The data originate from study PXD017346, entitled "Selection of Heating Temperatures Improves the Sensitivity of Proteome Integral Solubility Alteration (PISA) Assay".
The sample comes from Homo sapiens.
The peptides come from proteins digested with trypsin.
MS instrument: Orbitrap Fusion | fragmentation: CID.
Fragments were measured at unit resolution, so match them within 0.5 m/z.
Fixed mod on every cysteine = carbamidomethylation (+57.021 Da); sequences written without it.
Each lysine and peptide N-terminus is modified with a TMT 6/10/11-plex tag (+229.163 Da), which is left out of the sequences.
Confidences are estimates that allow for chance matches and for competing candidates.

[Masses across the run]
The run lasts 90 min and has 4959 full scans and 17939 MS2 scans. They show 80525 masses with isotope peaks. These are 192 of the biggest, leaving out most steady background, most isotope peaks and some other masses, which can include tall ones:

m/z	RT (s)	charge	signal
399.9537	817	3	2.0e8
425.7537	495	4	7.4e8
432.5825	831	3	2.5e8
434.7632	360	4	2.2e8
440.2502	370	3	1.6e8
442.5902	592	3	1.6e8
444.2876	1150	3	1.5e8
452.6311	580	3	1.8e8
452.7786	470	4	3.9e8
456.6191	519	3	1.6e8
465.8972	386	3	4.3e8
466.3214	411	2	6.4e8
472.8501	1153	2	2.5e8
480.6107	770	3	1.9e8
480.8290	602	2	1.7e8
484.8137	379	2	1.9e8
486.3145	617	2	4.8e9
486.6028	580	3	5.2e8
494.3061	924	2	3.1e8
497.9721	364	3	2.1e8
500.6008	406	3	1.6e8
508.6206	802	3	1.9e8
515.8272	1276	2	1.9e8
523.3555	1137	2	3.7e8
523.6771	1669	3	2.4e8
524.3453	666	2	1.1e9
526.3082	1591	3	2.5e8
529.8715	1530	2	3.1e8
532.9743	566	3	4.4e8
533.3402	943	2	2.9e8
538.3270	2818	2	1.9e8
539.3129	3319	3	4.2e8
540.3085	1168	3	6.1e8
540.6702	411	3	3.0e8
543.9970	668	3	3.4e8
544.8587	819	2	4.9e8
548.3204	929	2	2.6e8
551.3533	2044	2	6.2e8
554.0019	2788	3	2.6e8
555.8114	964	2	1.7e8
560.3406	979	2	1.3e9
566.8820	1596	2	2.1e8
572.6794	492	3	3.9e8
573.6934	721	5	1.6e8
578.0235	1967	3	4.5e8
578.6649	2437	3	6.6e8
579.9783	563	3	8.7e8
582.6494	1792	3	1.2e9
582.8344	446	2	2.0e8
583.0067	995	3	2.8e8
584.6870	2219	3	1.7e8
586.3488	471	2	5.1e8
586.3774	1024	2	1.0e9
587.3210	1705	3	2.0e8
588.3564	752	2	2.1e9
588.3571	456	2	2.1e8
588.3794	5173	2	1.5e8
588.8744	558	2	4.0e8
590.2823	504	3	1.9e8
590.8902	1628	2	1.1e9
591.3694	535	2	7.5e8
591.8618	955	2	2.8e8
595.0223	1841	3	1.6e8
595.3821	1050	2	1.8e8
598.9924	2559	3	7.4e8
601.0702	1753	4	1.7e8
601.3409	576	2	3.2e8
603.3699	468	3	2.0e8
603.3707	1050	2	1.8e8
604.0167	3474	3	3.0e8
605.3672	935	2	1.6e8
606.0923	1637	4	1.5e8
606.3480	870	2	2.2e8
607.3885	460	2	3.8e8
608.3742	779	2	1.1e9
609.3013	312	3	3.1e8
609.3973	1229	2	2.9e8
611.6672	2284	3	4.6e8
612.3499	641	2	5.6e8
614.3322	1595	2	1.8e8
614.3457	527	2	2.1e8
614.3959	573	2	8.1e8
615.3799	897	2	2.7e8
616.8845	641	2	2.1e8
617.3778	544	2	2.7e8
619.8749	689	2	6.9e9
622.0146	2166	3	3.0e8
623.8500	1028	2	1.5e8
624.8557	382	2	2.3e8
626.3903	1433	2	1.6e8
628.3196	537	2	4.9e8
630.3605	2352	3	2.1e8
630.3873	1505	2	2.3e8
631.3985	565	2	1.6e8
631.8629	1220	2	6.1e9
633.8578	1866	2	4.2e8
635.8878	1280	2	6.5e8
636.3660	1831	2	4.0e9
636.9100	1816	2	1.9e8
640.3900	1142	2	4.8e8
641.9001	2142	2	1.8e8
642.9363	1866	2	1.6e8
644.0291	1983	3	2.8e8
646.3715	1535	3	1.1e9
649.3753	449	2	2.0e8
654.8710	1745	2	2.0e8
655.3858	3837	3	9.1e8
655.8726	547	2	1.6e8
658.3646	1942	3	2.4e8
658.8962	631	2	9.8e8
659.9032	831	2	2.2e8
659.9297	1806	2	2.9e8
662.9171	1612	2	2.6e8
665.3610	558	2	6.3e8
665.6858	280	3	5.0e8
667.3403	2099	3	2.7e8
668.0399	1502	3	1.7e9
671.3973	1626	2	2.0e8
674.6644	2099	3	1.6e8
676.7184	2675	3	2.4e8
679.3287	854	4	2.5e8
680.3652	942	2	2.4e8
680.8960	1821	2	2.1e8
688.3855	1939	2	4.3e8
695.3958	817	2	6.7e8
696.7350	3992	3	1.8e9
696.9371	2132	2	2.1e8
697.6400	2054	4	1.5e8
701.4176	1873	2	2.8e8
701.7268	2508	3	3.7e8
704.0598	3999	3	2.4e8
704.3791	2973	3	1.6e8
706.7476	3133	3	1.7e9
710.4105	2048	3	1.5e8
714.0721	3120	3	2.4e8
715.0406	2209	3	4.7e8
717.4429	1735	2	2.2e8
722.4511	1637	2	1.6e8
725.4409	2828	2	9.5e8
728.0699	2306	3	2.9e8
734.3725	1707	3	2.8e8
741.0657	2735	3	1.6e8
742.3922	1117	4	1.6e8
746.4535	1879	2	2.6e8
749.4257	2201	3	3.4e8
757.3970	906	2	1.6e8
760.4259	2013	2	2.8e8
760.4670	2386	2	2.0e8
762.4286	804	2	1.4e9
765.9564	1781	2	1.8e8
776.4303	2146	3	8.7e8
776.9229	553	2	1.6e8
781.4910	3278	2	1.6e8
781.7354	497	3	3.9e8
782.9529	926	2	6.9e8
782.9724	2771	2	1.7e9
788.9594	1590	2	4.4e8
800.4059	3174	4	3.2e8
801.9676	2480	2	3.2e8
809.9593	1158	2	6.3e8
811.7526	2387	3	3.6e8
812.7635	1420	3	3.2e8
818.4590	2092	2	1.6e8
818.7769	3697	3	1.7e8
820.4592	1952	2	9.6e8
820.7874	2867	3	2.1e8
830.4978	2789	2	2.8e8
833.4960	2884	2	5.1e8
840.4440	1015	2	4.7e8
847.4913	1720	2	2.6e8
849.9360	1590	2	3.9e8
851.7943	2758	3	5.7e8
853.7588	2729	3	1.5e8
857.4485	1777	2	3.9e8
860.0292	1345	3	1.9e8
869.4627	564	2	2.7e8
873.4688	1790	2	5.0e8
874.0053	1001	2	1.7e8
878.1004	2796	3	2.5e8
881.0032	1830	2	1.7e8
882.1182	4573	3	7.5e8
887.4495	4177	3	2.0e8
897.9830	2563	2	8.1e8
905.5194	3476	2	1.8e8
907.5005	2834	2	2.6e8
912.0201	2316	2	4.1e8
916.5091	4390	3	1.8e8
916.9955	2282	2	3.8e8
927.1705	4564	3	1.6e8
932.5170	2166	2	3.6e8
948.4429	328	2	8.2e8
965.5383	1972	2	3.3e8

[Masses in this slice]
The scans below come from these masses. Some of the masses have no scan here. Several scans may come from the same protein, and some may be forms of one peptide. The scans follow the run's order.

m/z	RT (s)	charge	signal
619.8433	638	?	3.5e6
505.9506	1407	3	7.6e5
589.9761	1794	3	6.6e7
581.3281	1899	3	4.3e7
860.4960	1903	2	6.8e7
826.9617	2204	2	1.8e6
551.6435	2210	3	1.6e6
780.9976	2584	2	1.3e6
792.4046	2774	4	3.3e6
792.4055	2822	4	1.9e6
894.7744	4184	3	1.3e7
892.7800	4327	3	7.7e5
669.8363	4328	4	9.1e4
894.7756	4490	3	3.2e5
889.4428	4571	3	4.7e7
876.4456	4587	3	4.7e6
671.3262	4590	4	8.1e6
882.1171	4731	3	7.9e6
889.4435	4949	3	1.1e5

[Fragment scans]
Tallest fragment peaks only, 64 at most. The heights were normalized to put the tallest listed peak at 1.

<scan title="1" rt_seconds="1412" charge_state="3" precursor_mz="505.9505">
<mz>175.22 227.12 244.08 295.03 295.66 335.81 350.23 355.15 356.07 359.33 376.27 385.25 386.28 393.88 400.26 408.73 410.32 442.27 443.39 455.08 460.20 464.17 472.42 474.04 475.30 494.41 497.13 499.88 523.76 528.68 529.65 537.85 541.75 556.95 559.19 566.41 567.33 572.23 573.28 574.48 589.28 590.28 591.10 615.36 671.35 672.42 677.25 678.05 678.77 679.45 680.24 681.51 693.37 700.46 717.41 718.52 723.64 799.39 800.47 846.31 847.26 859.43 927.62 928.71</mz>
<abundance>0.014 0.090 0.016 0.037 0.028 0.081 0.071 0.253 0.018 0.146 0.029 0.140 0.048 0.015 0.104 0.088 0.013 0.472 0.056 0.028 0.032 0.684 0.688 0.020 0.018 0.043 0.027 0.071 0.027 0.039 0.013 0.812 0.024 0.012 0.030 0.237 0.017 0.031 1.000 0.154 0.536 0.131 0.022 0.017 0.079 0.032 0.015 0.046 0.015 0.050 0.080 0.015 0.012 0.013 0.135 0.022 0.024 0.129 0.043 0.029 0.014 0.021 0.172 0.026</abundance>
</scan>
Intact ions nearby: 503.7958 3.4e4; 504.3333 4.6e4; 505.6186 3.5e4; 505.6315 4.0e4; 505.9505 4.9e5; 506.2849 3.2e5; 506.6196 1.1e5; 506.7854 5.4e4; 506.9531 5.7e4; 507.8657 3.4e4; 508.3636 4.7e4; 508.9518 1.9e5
Sequences that fit:
1. TEIPEQFGPIR - firm, 99%
Source protein: Echinoderm microtubule-associated protein-like 1 (EML1, O00423)
Peak annotations:
y3 385.25
y4 442.27
y5 589.28
y6 717.41
y6^2+ 359.33
y7 846.31
y8^2+ 472.42
b2 460.20
b3 573.28
b4^2+ 335.81
b5 799.39
b5^2+ 400.26
b6 927.62
b6^2+ 464.17
b7^2+ 537.85
b8^2+ 566.41
b10^2+ 671.35
y3 13C 386.28
y4 13C 443.39
b3 13C 574.48
y5 13C 590.28
y6 13C 718.52
b5 13C 800.47
y7 13C 847.26
b6 13C 928.71

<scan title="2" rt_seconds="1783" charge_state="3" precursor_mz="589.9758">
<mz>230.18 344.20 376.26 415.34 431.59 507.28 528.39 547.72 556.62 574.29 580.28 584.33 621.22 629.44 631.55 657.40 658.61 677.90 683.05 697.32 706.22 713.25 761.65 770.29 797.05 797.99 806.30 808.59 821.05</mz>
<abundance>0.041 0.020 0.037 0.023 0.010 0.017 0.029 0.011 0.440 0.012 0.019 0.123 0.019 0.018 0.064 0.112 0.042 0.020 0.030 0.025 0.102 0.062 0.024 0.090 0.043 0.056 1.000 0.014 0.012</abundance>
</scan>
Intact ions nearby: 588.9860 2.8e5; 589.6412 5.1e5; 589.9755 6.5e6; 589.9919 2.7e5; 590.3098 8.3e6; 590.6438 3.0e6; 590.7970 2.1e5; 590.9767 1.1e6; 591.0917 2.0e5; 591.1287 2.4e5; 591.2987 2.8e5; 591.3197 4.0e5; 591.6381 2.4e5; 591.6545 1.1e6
Sequences that fit: none found

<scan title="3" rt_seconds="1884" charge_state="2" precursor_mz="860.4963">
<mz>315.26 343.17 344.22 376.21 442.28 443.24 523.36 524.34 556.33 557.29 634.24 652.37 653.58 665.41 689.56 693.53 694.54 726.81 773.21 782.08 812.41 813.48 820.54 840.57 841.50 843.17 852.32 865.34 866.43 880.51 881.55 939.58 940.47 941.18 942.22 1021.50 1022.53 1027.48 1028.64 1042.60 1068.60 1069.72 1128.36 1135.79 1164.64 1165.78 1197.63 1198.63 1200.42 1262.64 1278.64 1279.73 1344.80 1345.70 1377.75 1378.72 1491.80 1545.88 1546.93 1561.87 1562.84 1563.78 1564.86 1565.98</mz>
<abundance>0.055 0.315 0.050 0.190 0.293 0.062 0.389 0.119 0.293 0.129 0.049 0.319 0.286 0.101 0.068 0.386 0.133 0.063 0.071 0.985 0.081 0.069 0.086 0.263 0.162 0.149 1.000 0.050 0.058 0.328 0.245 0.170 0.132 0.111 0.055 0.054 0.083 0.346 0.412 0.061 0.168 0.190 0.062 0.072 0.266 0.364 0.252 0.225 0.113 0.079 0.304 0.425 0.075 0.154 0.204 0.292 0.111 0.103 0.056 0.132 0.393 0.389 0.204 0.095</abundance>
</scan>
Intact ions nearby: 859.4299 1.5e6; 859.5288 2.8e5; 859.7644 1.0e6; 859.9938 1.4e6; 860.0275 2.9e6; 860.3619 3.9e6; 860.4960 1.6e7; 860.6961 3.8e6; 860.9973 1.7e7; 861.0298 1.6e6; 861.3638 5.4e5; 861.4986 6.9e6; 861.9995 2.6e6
Sequences that fit:
1. LVNHFVEEFK - firm, 99%
Source protein: Heat shock 70 kDa protein 1A (HSPA1A, P0DMV8)
Peak annotations:
y1 376.21
y2 523.36
y3 652.37
y5 880.51
y6 1027.48
y7 1164.64
y8 1278.64
y9 1377.75
y9^2+ 689.56
b1 343.17
b2 442.28
b3 556.33
b4 693.53
b5 840.57
b6 939.58
b7 1068.60
b8 1197.63
b9 1344.80
y3-18 634.24
a1 315.26
a4 665.41
parent-17^2+ 852.32
b2 13C 443.24
y2 13C 524.34
b3 13C 557.29
b4 13C 694.54
b5 13C 841.50
b8 13C 1198.63

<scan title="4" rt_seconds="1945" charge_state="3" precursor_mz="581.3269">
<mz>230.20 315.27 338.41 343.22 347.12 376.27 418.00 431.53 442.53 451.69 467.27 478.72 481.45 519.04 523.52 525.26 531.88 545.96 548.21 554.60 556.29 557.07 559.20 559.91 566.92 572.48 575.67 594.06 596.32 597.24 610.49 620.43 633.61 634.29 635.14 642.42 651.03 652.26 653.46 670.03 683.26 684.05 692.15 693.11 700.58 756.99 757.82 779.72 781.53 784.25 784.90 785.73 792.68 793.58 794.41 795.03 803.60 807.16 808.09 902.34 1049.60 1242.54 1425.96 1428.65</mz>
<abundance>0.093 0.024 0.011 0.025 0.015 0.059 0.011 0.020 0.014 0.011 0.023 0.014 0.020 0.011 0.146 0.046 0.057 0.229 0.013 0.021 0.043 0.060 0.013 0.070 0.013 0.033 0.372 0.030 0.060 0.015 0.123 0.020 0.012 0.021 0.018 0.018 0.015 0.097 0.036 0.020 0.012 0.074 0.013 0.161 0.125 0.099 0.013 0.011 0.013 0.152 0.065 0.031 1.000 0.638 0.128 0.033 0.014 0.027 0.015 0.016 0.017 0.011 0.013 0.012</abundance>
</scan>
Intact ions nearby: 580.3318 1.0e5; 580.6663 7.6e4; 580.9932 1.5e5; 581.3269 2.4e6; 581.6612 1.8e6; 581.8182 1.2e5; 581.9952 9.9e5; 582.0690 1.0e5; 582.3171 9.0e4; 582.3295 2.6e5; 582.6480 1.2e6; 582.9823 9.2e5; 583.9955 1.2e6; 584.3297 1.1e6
Compared with scan 3, the neutral mass is about 21.98 Da heavier. Shared peaks include that scan's b1, b3, b4, y1, y2 and y3. Shifted by that mass, divided by the ion's charge: scan 3's y9^2+ to 700.58.
Sequences that fit:
1. LVNHFVEEFK + a sodium ion in place of a proton (+21.982 Da) (site open) - good, 90%
Source protein: Heat shock 70 kDa protein 1A (HSPA1A, P0DMV8)
Peak annotations:
y1 376.27
y2 523.52
y3 652.26
y6^2+ 525.26
y7^2+ 594.06
y9^2+ 700.58
y9^3+ 467.27
b1 343.22
b3 556.29
b4 693.11
b7^2+ 545.96
b8^2+ 610.49
b9^2+ 684.05
y3-18 634.29
a1 315.27
parent-18^3+ 575.67

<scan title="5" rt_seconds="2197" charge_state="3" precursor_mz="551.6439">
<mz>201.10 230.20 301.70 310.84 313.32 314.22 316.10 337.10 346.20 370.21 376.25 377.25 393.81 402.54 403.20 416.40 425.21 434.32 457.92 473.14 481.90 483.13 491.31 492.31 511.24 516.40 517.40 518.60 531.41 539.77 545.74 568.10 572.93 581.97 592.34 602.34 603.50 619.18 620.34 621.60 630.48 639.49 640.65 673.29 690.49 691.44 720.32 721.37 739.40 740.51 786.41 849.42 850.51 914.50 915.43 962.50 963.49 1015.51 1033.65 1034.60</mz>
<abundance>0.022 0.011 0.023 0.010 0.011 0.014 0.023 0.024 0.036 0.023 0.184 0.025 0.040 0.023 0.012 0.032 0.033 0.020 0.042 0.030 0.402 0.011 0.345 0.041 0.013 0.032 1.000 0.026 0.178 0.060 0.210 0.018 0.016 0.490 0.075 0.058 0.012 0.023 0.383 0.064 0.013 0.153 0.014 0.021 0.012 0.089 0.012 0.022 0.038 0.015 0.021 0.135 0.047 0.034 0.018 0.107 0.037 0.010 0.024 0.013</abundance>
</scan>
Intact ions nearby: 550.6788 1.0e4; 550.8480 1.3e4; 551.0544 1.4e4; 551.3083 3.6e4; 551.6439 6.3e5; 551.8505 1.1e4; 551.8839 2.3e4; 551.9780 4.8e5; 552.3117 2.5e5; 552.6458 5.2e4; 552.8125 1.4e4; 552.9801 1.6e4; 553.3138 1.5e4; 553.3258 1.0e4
Sequences that fit:
1. ELFTELAEDK - firm, 99%
Source protein: Heat shock protein HSP 90-alpha (HSP90AA1, P07900)
Peak annotations:
y1 376.25
y2 491.31
y3 620.34
y4 691.44
y4^2+ 346.20
b5 849.42
b5^2+ 425.21
b6 962.50
b6^2+ 481.90
b7 1033.65
b7^2+ 517.40
b8^2+ 581.97
b9^2+ 639.49
y4-18 673.29
y5-18 786.41
y5-18^2+ 393.81
b5-18^2+ 416.40
parent-18^3+ 545.74
y1 13C 377.25
y2 13C 492.31
b5 13C 850.51
b6 13C 963.49

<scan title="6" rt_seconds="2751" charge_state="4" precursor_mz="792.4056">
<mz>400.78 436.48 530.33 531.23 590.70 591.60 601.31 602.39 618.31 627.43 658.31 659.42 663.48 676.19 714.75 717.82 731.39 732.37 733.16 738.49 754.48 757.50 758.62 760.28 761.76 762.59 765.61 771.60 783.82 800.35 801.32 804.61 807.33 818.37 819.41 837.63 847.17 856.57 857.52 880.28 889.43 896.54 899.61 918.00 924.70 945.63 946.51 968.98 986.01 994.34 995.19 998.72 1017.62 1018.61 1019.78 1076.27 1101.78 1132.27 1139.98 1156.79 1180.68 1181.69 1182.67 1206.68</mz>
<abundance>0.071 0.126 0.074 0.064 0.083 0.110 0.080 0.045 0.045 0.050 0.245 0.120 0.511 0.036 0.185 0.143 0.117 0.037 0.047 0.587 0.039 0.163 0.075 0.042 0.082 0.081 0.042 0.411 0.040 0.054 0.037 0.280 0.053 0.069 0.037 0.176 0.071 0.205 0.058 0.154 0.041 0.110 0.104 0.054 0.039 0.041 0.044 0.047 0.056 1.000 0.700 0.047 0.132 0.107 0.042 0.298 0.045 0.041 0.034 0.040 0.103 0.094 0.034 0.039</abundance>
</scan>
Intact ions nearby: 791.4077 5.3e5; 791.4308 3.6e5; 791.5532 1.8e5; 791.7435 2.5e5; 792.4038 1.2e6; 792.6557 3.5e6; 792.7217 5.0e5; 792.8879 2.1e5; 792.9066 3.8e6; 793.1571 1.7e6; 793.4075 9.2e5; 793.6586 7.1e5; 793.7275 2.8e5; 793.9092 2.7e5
Sequences that fit:
1. VSDSISAQYPVVDHEFDAVVVGAGGAGLR with a sodium ion in place of a proton (+21.982 Da); the site is not settled - good, 90%
Source protein: Succinate dehydrogenase [ubiquinone] flavoprotein subunit, mitochondrial (SDHA, P31040)
Peak annotations:
y6 530.33
y7 601.31
y8 658.31
y9 757.50
y10 856.57
y19^2+ 945.63
y20^2+ 994.34
y20^3+ 663.48
y21^3+ 717.82
b4 618.31
b5 731.39
b8 1017.62
b9 1180.68
b12^2+ 738.49
y17-18^2+ 837.63
y8 13C 659.42
b5 13C 732.37
y9 13C 758.62
y10 13C 857.52
b8 13C 1018.61
b9 13C 1181.69

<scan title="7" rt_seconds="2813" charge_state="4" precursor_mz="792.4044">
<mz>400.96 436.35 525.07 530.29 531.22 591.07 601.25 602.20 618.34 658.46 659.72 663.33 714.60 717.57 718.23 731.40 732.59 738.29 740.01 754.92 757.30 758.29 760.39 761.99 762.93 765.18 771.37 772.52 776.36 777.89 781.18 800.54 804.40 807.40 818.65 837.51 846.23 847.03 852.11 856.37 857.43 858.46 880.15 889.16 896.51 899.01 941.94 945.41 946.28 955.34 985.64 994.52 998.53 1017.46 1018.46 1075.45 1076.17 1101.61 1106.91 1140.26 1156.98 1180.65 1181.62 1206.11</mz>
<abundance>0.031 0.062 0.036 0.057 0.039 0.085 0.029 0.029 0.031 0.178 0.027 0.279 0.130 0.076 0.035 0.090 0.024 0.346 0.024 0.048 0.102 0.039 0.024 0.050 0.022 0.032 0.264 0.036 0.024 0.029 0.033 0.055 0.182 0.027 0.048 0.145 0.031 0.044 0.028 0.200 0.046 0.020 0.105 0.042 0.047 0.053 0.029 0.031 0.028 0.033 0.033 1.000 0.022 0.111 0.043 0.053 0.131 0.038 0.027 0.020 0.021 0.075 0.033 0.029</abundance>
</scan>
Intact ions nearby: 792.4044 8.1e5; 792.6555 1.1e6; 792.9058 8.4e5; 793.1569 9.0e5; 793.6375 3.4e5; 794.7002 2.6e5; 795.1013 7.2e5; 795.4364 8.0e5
Same precursor as scan 6. A modification may sit on another residue here, which would move the fragments between the two sites. Shared peaks include that scan's b8, b9, y6, y7, y8, y9, y10 and y20^3+.
Sequences that fit:
1. VSDSISAQYPVVDHEFDAVVVGAGGAGLR and a sodium ion in place of a proton (+21.982 Da), position not fixed by the fragments - good, 90%
Source protein: Succinate dehydrogenase [ubiquinone] flavoprotein subunit, mitochondrial (SDHA, P31040)
Peak annotations:
y6 530.29
y7 601.25
y8 658.46
y9 757.30
y10 856.37
y20^3+ 663.33
b4 618.34
b5 731.40
b8 1017.46
b9 1180.65
b9^2+ 591.07
y17-18^2+ 837.51
b12^2+ or b18^3+ 738.29
b5 13C 732.59
y9 13C 758.29
y10 13C 857.43
b8 13C 1018.46
b9 13C 1181.62

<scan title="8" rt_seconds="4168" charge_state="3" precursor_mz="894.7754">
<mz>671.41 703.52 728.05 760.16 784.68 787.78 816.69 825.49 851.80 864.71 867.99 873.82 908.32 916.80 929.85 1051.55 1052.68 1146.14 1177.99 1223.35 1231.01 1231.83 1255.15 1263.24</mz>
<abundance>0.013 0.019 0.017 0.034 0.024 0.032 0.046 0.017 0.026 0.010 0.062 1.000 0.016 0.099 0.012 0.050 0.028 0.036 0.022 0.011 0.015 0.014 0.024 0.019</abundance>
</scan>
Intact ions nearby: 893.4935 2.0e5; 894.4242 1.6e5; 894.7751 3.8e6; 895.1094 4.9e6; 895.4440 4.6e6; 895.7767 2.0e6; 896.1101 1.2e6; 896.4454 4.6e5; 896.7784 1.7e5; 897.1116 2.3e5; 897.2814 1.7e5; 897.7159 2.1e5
Sequences that fit:
1. VFIM[Oxidation]DNCEELIPEYLNFIR with a sodium ion in place of a proton (+21.982 Da) (unlocalised) - tentative, 40%
2. anything else - tentative, 60%
Source protein: Heat shock protein HSP 90-alpha (HSP90AA1, P07900), if the peptide is right
Peak annotations:
y8 1051.55
y14^2+ 916.80
y18^2+ 1177.99
b10^2+ 760.16
b11^2+ 816.69
y8 13C 1052.68

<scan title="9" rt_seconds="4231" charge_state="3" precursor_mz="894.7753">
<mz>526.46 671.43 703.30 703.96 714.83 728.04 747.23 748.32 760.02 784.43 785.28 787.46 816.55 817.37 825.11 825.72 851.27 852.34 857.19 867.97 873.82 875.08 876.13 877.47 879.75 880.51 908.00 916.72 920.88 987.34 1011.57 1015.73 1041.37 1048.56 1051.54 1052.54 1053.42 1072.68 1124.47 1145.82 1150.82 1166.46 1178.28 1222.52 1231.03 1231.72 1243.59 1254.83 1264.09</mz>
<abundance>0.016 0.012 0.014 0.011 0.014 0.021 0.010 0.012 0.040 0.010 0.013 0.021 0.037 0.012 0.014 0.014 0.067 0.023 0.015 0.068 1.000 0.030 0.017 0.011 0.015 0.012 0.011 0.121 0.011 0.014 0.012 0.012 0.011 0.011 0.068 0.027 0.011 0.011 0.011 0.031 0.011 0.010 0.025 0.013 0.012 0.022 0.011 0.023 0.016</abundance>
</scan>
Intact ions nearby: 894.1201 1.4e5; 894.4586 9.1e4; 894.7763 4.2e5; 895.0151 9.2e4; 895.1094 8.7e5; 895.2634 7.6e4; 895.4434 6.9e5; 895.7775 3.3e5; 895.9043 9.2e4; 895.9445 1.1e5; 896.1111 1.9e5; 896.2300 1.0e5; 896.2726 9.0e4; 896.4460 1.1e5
Sequences that fit:
1. VFIM[Oxidation]DNCEELIPEYLNFIR and a sodium ion in place of a proton (+21.982 Da), position not fixed by the fragments - tentative, 40%
2. anything else - tentative, 60%
Source protein: Heat shock protein HSP 90-alpha (HSP90AA1, P07900), if the peptide is right
Peak annotations:
y8 1051.54
b5 873.82
b11^2+ 816.55
b18^2+ 1254.83
y8 13C 1052.54

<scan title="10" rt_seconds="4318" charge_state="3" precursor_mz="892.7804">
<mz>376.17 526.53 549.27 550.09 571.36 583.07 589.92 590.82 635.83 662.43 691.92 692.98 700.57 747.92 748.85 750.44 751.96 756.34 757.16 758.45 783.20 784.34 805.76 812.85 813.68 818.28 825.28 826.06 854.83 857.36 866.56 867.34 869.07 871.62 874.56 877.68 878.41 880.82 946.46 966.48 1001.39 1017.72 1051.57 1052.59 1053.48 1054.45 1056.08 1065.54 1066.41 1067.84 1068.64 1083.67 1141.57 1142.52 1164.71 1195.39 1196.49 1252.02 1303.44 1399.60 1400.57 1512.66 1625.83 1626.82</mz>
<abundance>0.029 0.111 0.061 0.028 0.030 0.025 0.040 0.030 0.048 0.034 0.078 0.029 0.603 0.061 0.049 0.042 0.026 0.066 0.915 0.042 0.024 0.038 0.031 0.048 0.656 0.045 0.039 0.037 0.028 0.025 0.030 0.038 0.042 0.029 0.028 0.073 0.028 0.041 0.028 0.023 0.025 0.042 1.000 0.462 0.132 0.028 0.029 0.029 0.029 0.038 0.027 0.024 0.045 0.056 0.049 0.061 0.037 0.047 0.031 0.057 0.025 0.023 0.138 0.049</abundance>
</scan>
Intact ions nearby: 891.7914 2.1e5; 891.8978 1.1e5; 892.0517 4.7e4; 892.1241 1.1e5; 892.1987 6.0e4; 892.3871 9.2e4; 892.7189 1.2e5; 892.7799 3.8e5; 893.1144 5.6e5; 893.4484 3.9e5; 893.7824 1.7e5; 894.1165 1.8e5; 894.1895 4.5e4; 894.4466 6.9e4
Sequences that fit:
1. VFIM[Dioxidation]DNCEELIPEYLNFIR - good, 85%
2. anything else - speculative, 15%
Source protein: Heat shock protein HSP 90-alpha (HSP90AA1, P07900)
Peak annotations:
y4 549.27
y5 662.43
y8 1051.57
y8^2+ 526.53
y9 1164.71
y9^2+ 583.07
b7 1141.57
b9 1399.60
b9^2+ 700.57
b10 1512.66
b10^2+ 757.16
b11 1625.83
b11^2+ 813.68
y4 13C 550.09
y8 13C 1052.59
b9 13C 1400.57
b11 13C 1626.82

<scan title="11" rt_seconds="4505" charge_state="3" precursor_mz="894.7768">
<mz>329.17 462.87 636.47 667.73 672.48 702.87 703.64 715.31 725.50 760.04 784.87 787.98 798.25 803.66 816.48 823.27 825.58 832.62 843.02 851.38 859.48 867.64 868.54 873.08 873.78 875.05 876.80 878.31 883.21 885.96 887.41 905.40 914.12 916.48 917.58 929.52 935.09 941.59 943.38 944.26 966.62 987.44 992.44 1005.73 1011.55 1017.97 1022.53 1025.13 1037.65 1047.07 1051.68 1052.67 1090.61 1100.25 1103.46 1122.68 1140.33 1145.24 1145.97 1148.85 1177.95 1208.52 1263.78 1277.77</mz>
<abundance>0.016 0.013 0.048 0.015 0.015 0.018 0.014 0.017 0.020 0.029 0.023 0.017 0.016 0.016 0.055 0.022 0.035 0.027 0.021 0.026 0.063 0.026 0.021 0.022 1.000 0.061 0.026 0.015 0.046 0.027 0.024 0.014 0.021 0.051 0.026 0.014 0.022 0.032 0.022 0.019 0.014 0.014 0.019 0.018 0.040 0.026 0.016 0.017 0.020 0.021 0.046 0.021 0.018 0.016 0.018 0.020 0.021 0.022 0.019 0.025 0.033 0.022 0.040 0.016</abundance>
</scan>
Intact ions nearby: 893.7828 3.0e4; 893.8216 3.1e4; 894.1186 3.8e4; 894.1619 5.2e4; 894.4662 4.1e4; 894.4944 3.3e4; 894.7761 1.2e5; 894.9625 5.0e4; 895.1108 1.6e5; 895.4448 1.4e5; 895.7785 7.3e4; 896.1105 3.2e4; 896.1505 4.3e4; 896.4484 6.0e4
Sequences that fit:
1. VFIM[Oxidation]DNCEELIPEYLNFIR with a sodium ion in place of a proton (+21.982 Da) (unlocalised) - tentative, 40%
2. anything else - tentative, 60%
Source protein: Heat shock protein HSP 90-alpha (HSP90AA1, P07900), if the peptide is right
Peak annotations:
y6 825.58
y8 1051.68
b5 873.78
b11^2+ 816.48
y8 13C 1052.67

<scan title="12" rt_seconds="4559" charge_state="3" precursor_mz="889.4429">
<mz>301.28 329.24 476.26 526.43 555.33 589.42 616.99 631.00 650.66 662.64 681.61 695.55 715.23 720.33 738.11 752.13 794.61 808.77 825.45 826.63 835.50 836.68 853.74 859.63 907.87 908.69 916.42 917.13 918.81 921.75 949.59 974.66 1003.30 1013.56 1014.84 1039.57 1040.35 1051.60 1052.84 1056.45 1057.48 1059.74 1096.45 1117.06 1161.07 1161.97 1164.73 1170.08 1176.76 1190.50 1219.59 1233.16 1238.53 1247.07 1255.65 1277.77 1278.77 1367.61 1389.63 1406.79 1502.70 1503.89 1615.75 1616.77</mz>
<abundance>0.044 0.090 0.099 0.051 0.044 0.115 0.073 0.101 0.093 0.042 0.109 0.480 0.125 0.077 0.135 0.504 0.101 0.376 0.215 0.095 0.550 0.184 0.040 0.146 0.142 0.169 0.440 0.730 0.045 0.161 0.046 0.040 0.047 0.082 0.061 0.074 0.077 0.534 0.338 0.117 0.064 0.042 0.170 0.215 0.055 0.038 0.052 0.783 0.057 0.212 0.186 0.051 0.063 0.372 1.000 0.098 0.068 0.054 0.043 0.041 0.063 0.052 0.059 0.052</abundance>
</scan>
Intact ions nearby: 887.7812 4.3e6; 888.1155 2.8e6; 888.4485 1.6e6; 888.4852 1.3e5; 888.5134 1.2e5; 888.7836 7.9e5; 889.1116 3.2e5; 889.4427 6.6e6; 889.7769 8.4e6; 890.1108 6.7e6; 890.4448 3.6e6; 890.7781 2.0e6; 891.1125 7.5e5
Against scan 10, the neutral mass is about 10.01 Da lighter. Shared peaks include scan 10's y5, y8, y8^2+ and y9. Shifted by that mass, divided by the ion's charge: that scan's b9 to 1389.63, b9^2+ to 695.55, b10 to 1502.70, b10^2+ to 752.13, b11 to 1615.75.
Sequences that fit:
1. VFIMDNCEELIPEYLNFIR and a sodium ion in place of a proton (+21.982 Da), position not fixed by the fragments - good, 90%
Source protein: Heat shock protein HSP 90-alpha (HSP90AA1, P07900)
Peak annotations:
y5 662.64
y6 825.45
y8 1051.60
y8^2+ 526.43
y9 1164.73
y10 1277.77
y11^2+ 715.23
y13^2+ 859.63
y14^2+ 916.42
y16^2+ 1039.57
y17^2+ 1096.45
b1 329.24
b2 476.26
b3 589.42
b4 720.33
b5 835.50
b6 949.59
b8 1238.53
b9 1389.63
b9^2+ 695.55
b10 1502.70
b10^2+ 752.13
b11 1615.75
b11^2+ 808.77
b13^2+ 921.75
b14^2+ 1003.30
b15^2+ 1059.74
b17^2+ 1190.50
b18^2+ 1247.07
a1 301.28
y14-18^2+ or y14-17^2+ 907.87
y6 13C 826.63
b5 13C 836.68
y10 13C 1278.77
b10 13C 1503.89
b11 13C 1616.77

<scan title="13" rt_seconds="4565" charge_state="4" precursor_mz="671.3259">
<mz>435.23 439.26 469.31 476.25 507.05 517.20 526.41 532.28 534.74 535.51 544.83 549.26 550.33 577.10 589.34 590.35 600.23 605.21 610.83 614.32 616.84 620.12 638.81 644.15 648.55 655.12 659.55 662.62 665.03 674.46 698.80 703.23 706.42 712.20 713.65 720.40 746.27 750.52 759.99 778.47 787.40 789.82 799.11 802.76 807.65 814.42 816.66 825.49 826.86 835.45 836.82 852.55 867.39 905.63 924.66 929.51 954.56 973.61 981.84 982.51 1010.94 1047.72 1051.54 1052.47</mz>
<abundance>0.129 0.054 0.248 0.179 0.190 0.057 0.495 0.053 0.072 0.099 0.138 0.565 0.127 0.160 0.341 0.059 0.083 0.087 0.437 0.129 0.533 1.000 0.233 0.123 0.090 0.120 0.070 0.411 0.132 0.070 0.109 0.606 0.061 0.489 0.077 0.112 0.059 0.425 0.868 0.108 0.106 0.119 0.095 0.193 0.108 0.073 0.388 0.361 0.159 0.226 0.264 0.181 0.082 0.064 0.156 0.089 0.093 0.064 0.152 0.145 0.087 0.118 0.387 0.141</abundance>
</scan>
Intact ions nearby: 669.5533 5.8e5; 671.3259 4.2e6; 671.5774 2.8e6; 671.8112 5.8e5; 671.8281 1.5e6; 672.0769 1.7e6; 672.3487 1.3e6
Against scan 10, the neutral mass is about 5.96 Da heavier. The peaks in common include scan 10's y4, y8 and y8^2+. Moved by the same mass, divided by the ion's charge: that scan's b9^2+ to 703.23, b10^2+ to 759.99, b11^2+ to 816.66.
Sequences that fit:
1. VFIMDNCEELIPEYLNFIR, carrying a calcium ion in place of two protons (+37.947 Da) at an undetermined site - good, 90%
Source protein: Heat shock protein HSP 90-alpha (HSP90AA1, P07900)
Peak annotations:
y3 435.23
y4 549.26
y6 825.49
y7 954.56
y8 1051.54
y8^2+ 526.41
y12^2+ 787.40
y13^2+ 867.39
y14^2+ 924.66
y15^2+ 981.84
y16^2+ 1047.72
b2 476.25
b3 589.34
b4 720.40
b5 835.45
b9^2+ 703.23
b10^2+ 759.99
b11^2+ 816.66
b13^2+ 929.51
b14^2+ 1010.94
y4-17 532.28
y4 13C 550.33
b3 13C 590.35
y8 13C 1052.47

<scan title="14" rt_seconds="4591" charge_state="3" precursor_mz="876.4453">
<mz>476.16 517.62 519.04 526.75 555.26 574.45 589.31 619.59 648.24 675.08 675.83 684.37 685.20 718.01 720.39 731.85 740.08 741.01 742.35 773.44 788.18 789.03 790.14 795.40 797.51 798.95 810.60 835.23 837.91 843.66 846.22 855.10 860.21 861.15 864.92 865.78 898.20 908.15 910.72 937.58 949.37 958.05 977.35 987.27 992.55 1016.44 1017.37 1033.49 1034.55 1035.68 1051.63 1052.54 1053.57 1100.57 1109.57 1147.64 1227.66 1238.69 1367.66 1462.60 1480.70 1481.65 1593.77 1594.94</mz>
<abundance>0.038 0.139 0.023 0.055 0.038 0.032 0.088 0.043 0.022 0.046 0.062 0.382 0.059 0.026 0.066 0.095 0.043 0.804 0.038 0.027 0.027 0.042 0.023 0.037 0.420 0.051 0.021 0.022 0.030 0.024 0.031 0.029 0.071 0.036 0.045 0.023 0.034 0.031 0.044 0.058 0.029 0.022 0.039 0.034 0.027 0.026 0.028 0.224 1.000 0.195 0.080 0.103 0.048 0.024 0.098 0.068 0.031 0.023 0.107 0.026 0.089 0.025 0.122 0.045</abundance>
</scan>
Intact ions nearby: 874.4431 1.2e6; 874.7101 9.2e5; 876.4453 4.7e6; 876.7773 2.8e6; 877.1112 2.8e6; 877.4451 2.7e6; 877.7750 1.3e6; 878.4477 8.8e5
Compared with scan 12, this peptide measures about 38.99 Da lighter. The peaks in common include scan 12's b3, b4 and b8.
Sequences that fit:
1. VFIMDNCEELIPEYLN[Ammonia-loss]FIR - fair, 65%
2. anything else - speculative, 35%
Source protein: Heat shock protein HSP 90-alpha (HSP90AA1, P07900), if the peptide is right
Peak annotations:
y7 937.58
y8 1034.55
y8^2+ 517.62
y9 1147.64
y9^2+ 574.45
b3 589.31
b4 720.39
b7 1109.57
b8 1238.69
b9 1367.66
b9^2+ 684.37
b10 1480.70
b10^2+ 741.01
b11 1593.77
b11^2+ 797.51
b10-18^2+ 731.85
y8 13C 1035.68
b10 13C 1481.65
b11 13C 1594.94

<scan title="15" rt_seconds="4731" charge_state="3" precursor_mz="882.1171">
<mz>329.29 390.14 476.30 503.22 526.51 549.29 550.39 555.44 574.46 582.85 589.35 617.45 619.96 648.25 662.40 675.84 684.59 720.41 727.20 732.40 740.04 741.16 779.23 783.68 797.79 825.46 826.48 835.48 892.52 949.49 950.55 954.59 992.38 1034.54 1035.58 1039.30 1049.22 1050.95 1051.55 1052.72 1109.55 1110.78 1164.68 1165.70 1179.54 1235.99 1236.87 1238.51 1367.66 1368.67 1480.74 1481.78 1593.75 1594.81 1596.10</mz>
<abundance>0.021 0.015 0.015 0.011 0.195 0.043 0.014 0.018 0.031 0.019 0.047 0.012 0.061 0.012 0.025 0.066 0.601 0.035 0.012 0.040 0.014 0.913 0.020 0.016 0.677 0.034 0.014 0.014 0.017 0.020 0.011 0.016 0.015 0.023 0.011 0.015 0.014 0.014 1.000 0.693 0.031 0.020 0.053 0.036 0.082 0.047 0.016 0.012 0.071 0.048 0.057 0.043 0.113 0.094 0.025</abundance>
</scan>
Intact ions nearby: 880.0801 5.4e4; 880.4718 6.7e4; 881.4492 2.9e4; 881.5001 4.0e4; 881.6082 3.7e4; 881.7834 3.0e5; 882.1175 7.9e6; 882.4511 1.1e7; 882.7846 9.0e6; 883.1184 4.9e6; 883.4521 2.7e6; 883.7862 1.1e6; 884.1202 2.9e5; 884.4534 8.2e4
Compared with scan 12, this peptide measures about 21.98 Da lighter. Recurring here: scan 12's b4, b5, b6, y5, y6, y8, y8^2+ and y9. Moved by the same mass, divided by the ion's charge: scan 12's b9 to 1367.66, b9^2+ to 684.59, b10 to 1480.74, b10^2+ to 741.16, b11 to 1593.75.
Sequences that fit:
1. VFIMDNCEELIPEYLNFIR - firm, 99%
Source protein: Heat shock protein HSP 90-alpha (HSP90AA1, P07900)
Peak annotations:
y4 549.29
y5 662.40
y6 825.46
y8 1051.55
y8^2+ 526.51
y9 1164.68
b1 329.29
b2 476.30
b3 589.35
b4 720.41
b5 835.48
b6 949.49
b7 1109.55
b8^2+ 619.96
b9 1367.66
b9^2+ 684.59
b10 1480.74
b10^2+ 741.16
b11 1593.75
b11^2+ 797.79
b17^2+ 1179.54
y8-17 1034.54
y4 13C 550.39
y6 13C 826.48
b6 13C 950.55
y8-17 13C 1035.58
y8 13C 1052.72
y9 13C 1165.70
b9 13C 1368.67
b10 13C 1481.78
b11 13C 1594.81

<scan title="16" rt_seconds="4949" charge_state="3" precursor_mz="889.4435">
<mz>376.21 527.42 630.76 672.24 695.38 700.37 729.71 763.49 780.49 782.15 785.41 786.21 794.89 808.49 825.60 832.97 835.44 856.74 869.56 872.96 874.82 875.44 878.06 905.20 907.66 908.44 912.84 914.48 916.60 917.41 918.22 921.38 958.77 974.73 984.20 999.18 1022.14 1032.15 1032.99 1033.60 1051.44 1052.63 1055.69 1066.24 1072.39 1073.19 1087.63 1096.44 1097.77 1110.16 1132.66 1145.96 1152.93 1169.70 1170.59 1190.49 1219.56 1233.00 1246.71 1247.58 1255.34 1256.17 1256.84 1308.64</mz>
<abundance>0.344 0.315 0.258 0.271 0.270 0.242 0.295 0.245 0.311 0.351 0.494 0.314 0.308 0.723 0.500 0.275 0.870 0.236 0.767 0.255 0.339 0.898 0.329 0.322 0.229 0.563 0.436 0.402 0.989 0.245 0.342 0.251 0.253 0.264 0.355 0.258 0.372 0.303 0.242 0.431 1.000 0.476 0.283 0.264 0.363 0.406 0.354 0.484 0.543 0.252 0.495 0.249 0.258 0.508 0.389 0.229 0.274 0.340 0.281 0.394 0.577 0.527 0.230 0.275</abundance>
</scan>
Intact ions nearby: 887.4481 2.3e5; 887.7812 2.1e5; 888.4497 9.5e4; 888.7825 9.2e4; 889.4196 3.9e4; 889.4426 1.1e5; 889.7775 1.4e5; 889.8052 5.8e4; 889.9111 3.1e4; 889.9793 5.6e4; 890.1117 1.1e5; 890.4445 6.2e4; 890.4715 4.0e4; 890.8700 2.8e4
Sequences that fit:
1. VFIMDNCEELIPEYLNFIR and a sodium ion in place of a proton (+21.982 Da), position not fixed by the fragments - tentative, 40%
2. anything else - tentative, 60%
Source protein: Heat shock protein HSP 90-alpha (HSP90AA1, P07900), if the peptide is right
Peak annotations:
y6 825.60
y8 1051.44
y14^2+ 916.60
y17^2+ 1096.44
y18^2+ 1169.70
b5 835.44
b11^2+ 808.49
b12^2+ 856.74
b13^2+ 921.38
b17^2+ 1190.49
b18^2+ 1246.71
y14-18^2+ 907.66
y8 13C 1052.63

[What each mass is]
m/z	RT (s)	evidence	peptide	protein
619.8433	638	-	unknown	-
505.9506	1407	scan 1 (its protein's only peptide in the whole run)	TEIPEQFGPIR	EML1 (rests on one peptide)
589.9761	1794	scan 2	unknown	-
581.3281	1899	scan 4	LVNHFVEEFK plus a sodium ion in place of a proton (+21.982 Da), site not determined	HSPA1A
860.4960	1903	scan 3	LVNHFVEEFK	HSPA1A
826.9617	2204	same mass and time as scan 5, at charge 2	ELFTELAEDK	HSP90AA1
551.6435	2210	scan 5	ELFTELAEDK	HSP90AA1
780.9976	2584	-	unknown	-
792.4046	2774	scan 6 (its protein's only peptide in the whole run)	VSDSISAQYPVVDHEFDAVVVGAGGAGLR with a sodium ion in place of a proton (+21.982 Da) (unlocalised)	SDHA (rests on one peptide)
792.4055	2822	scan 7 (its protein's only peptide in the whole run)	VSDSISAQYPVVDHEFDAVVVGAGGAGLR, carrying a sodium ion in place of a proton (+21.982 Da) at an undetermined site	SDHA (rests on one peptide)
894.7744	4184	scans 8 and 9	VFIM[Oxidation]DNCEELIPEYLNFIR with a sodium ion in place of a proton (+21.982 Da) (unlocalised) (only a guess)	HSP90AA1, if the peptide is right
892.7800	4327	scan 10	VFIM[Dioxidation]DNCEELIPEYLNFIR	HSP90AA1
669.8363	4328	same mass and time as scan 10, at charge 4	VFIM[Dioxidation]DNCEELIPEYLNFIR	HSP90AA1
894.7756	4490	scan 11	VFIM[Oxidation]DNCEELIPEYLNFIR + a sodium ion in place of a proton (+21.982 Da) (site open) (only a guess)	HSP90AA1, if the peptide is right
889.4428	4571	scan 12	VFIMDNCEELIPEYLNFIR and a sodium ion in place of a proton (+21.982 Da), position not fixed by the fragments	HSP90AA1
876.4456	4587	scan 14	VFIMDNCEELIPEYLN[Ammonia-loss]FIR (uncertain)	HSP90AA1, if the peptide is right
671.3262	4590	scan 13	VFIMDNCEELIPEYLNFIR, carrying a calcium ion in place of two protons (+37.947 Da) at an undetermined site	HSP90AA1
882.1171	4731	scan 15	VFIMDNCEELIPEYLNFIR	HSP90AA1
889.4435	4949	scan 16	VFIMDNCEELIPEYLNFIR, carrying a sodium ion in place of a proton (+21.982 Da) at an undetermined site (only a guess)	HSP90AA1, if the peptide is right

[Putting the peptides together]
- Scans 5, 10, 12, 13 and 15: 2 peptides of Heat shock protein HSP 90-alpha (HSP90AA1, P07900). These scans cover residues 368-386 and 422-431 of its 732 residues. Scans 8, 9, 11, 14 and 16 may belong here too.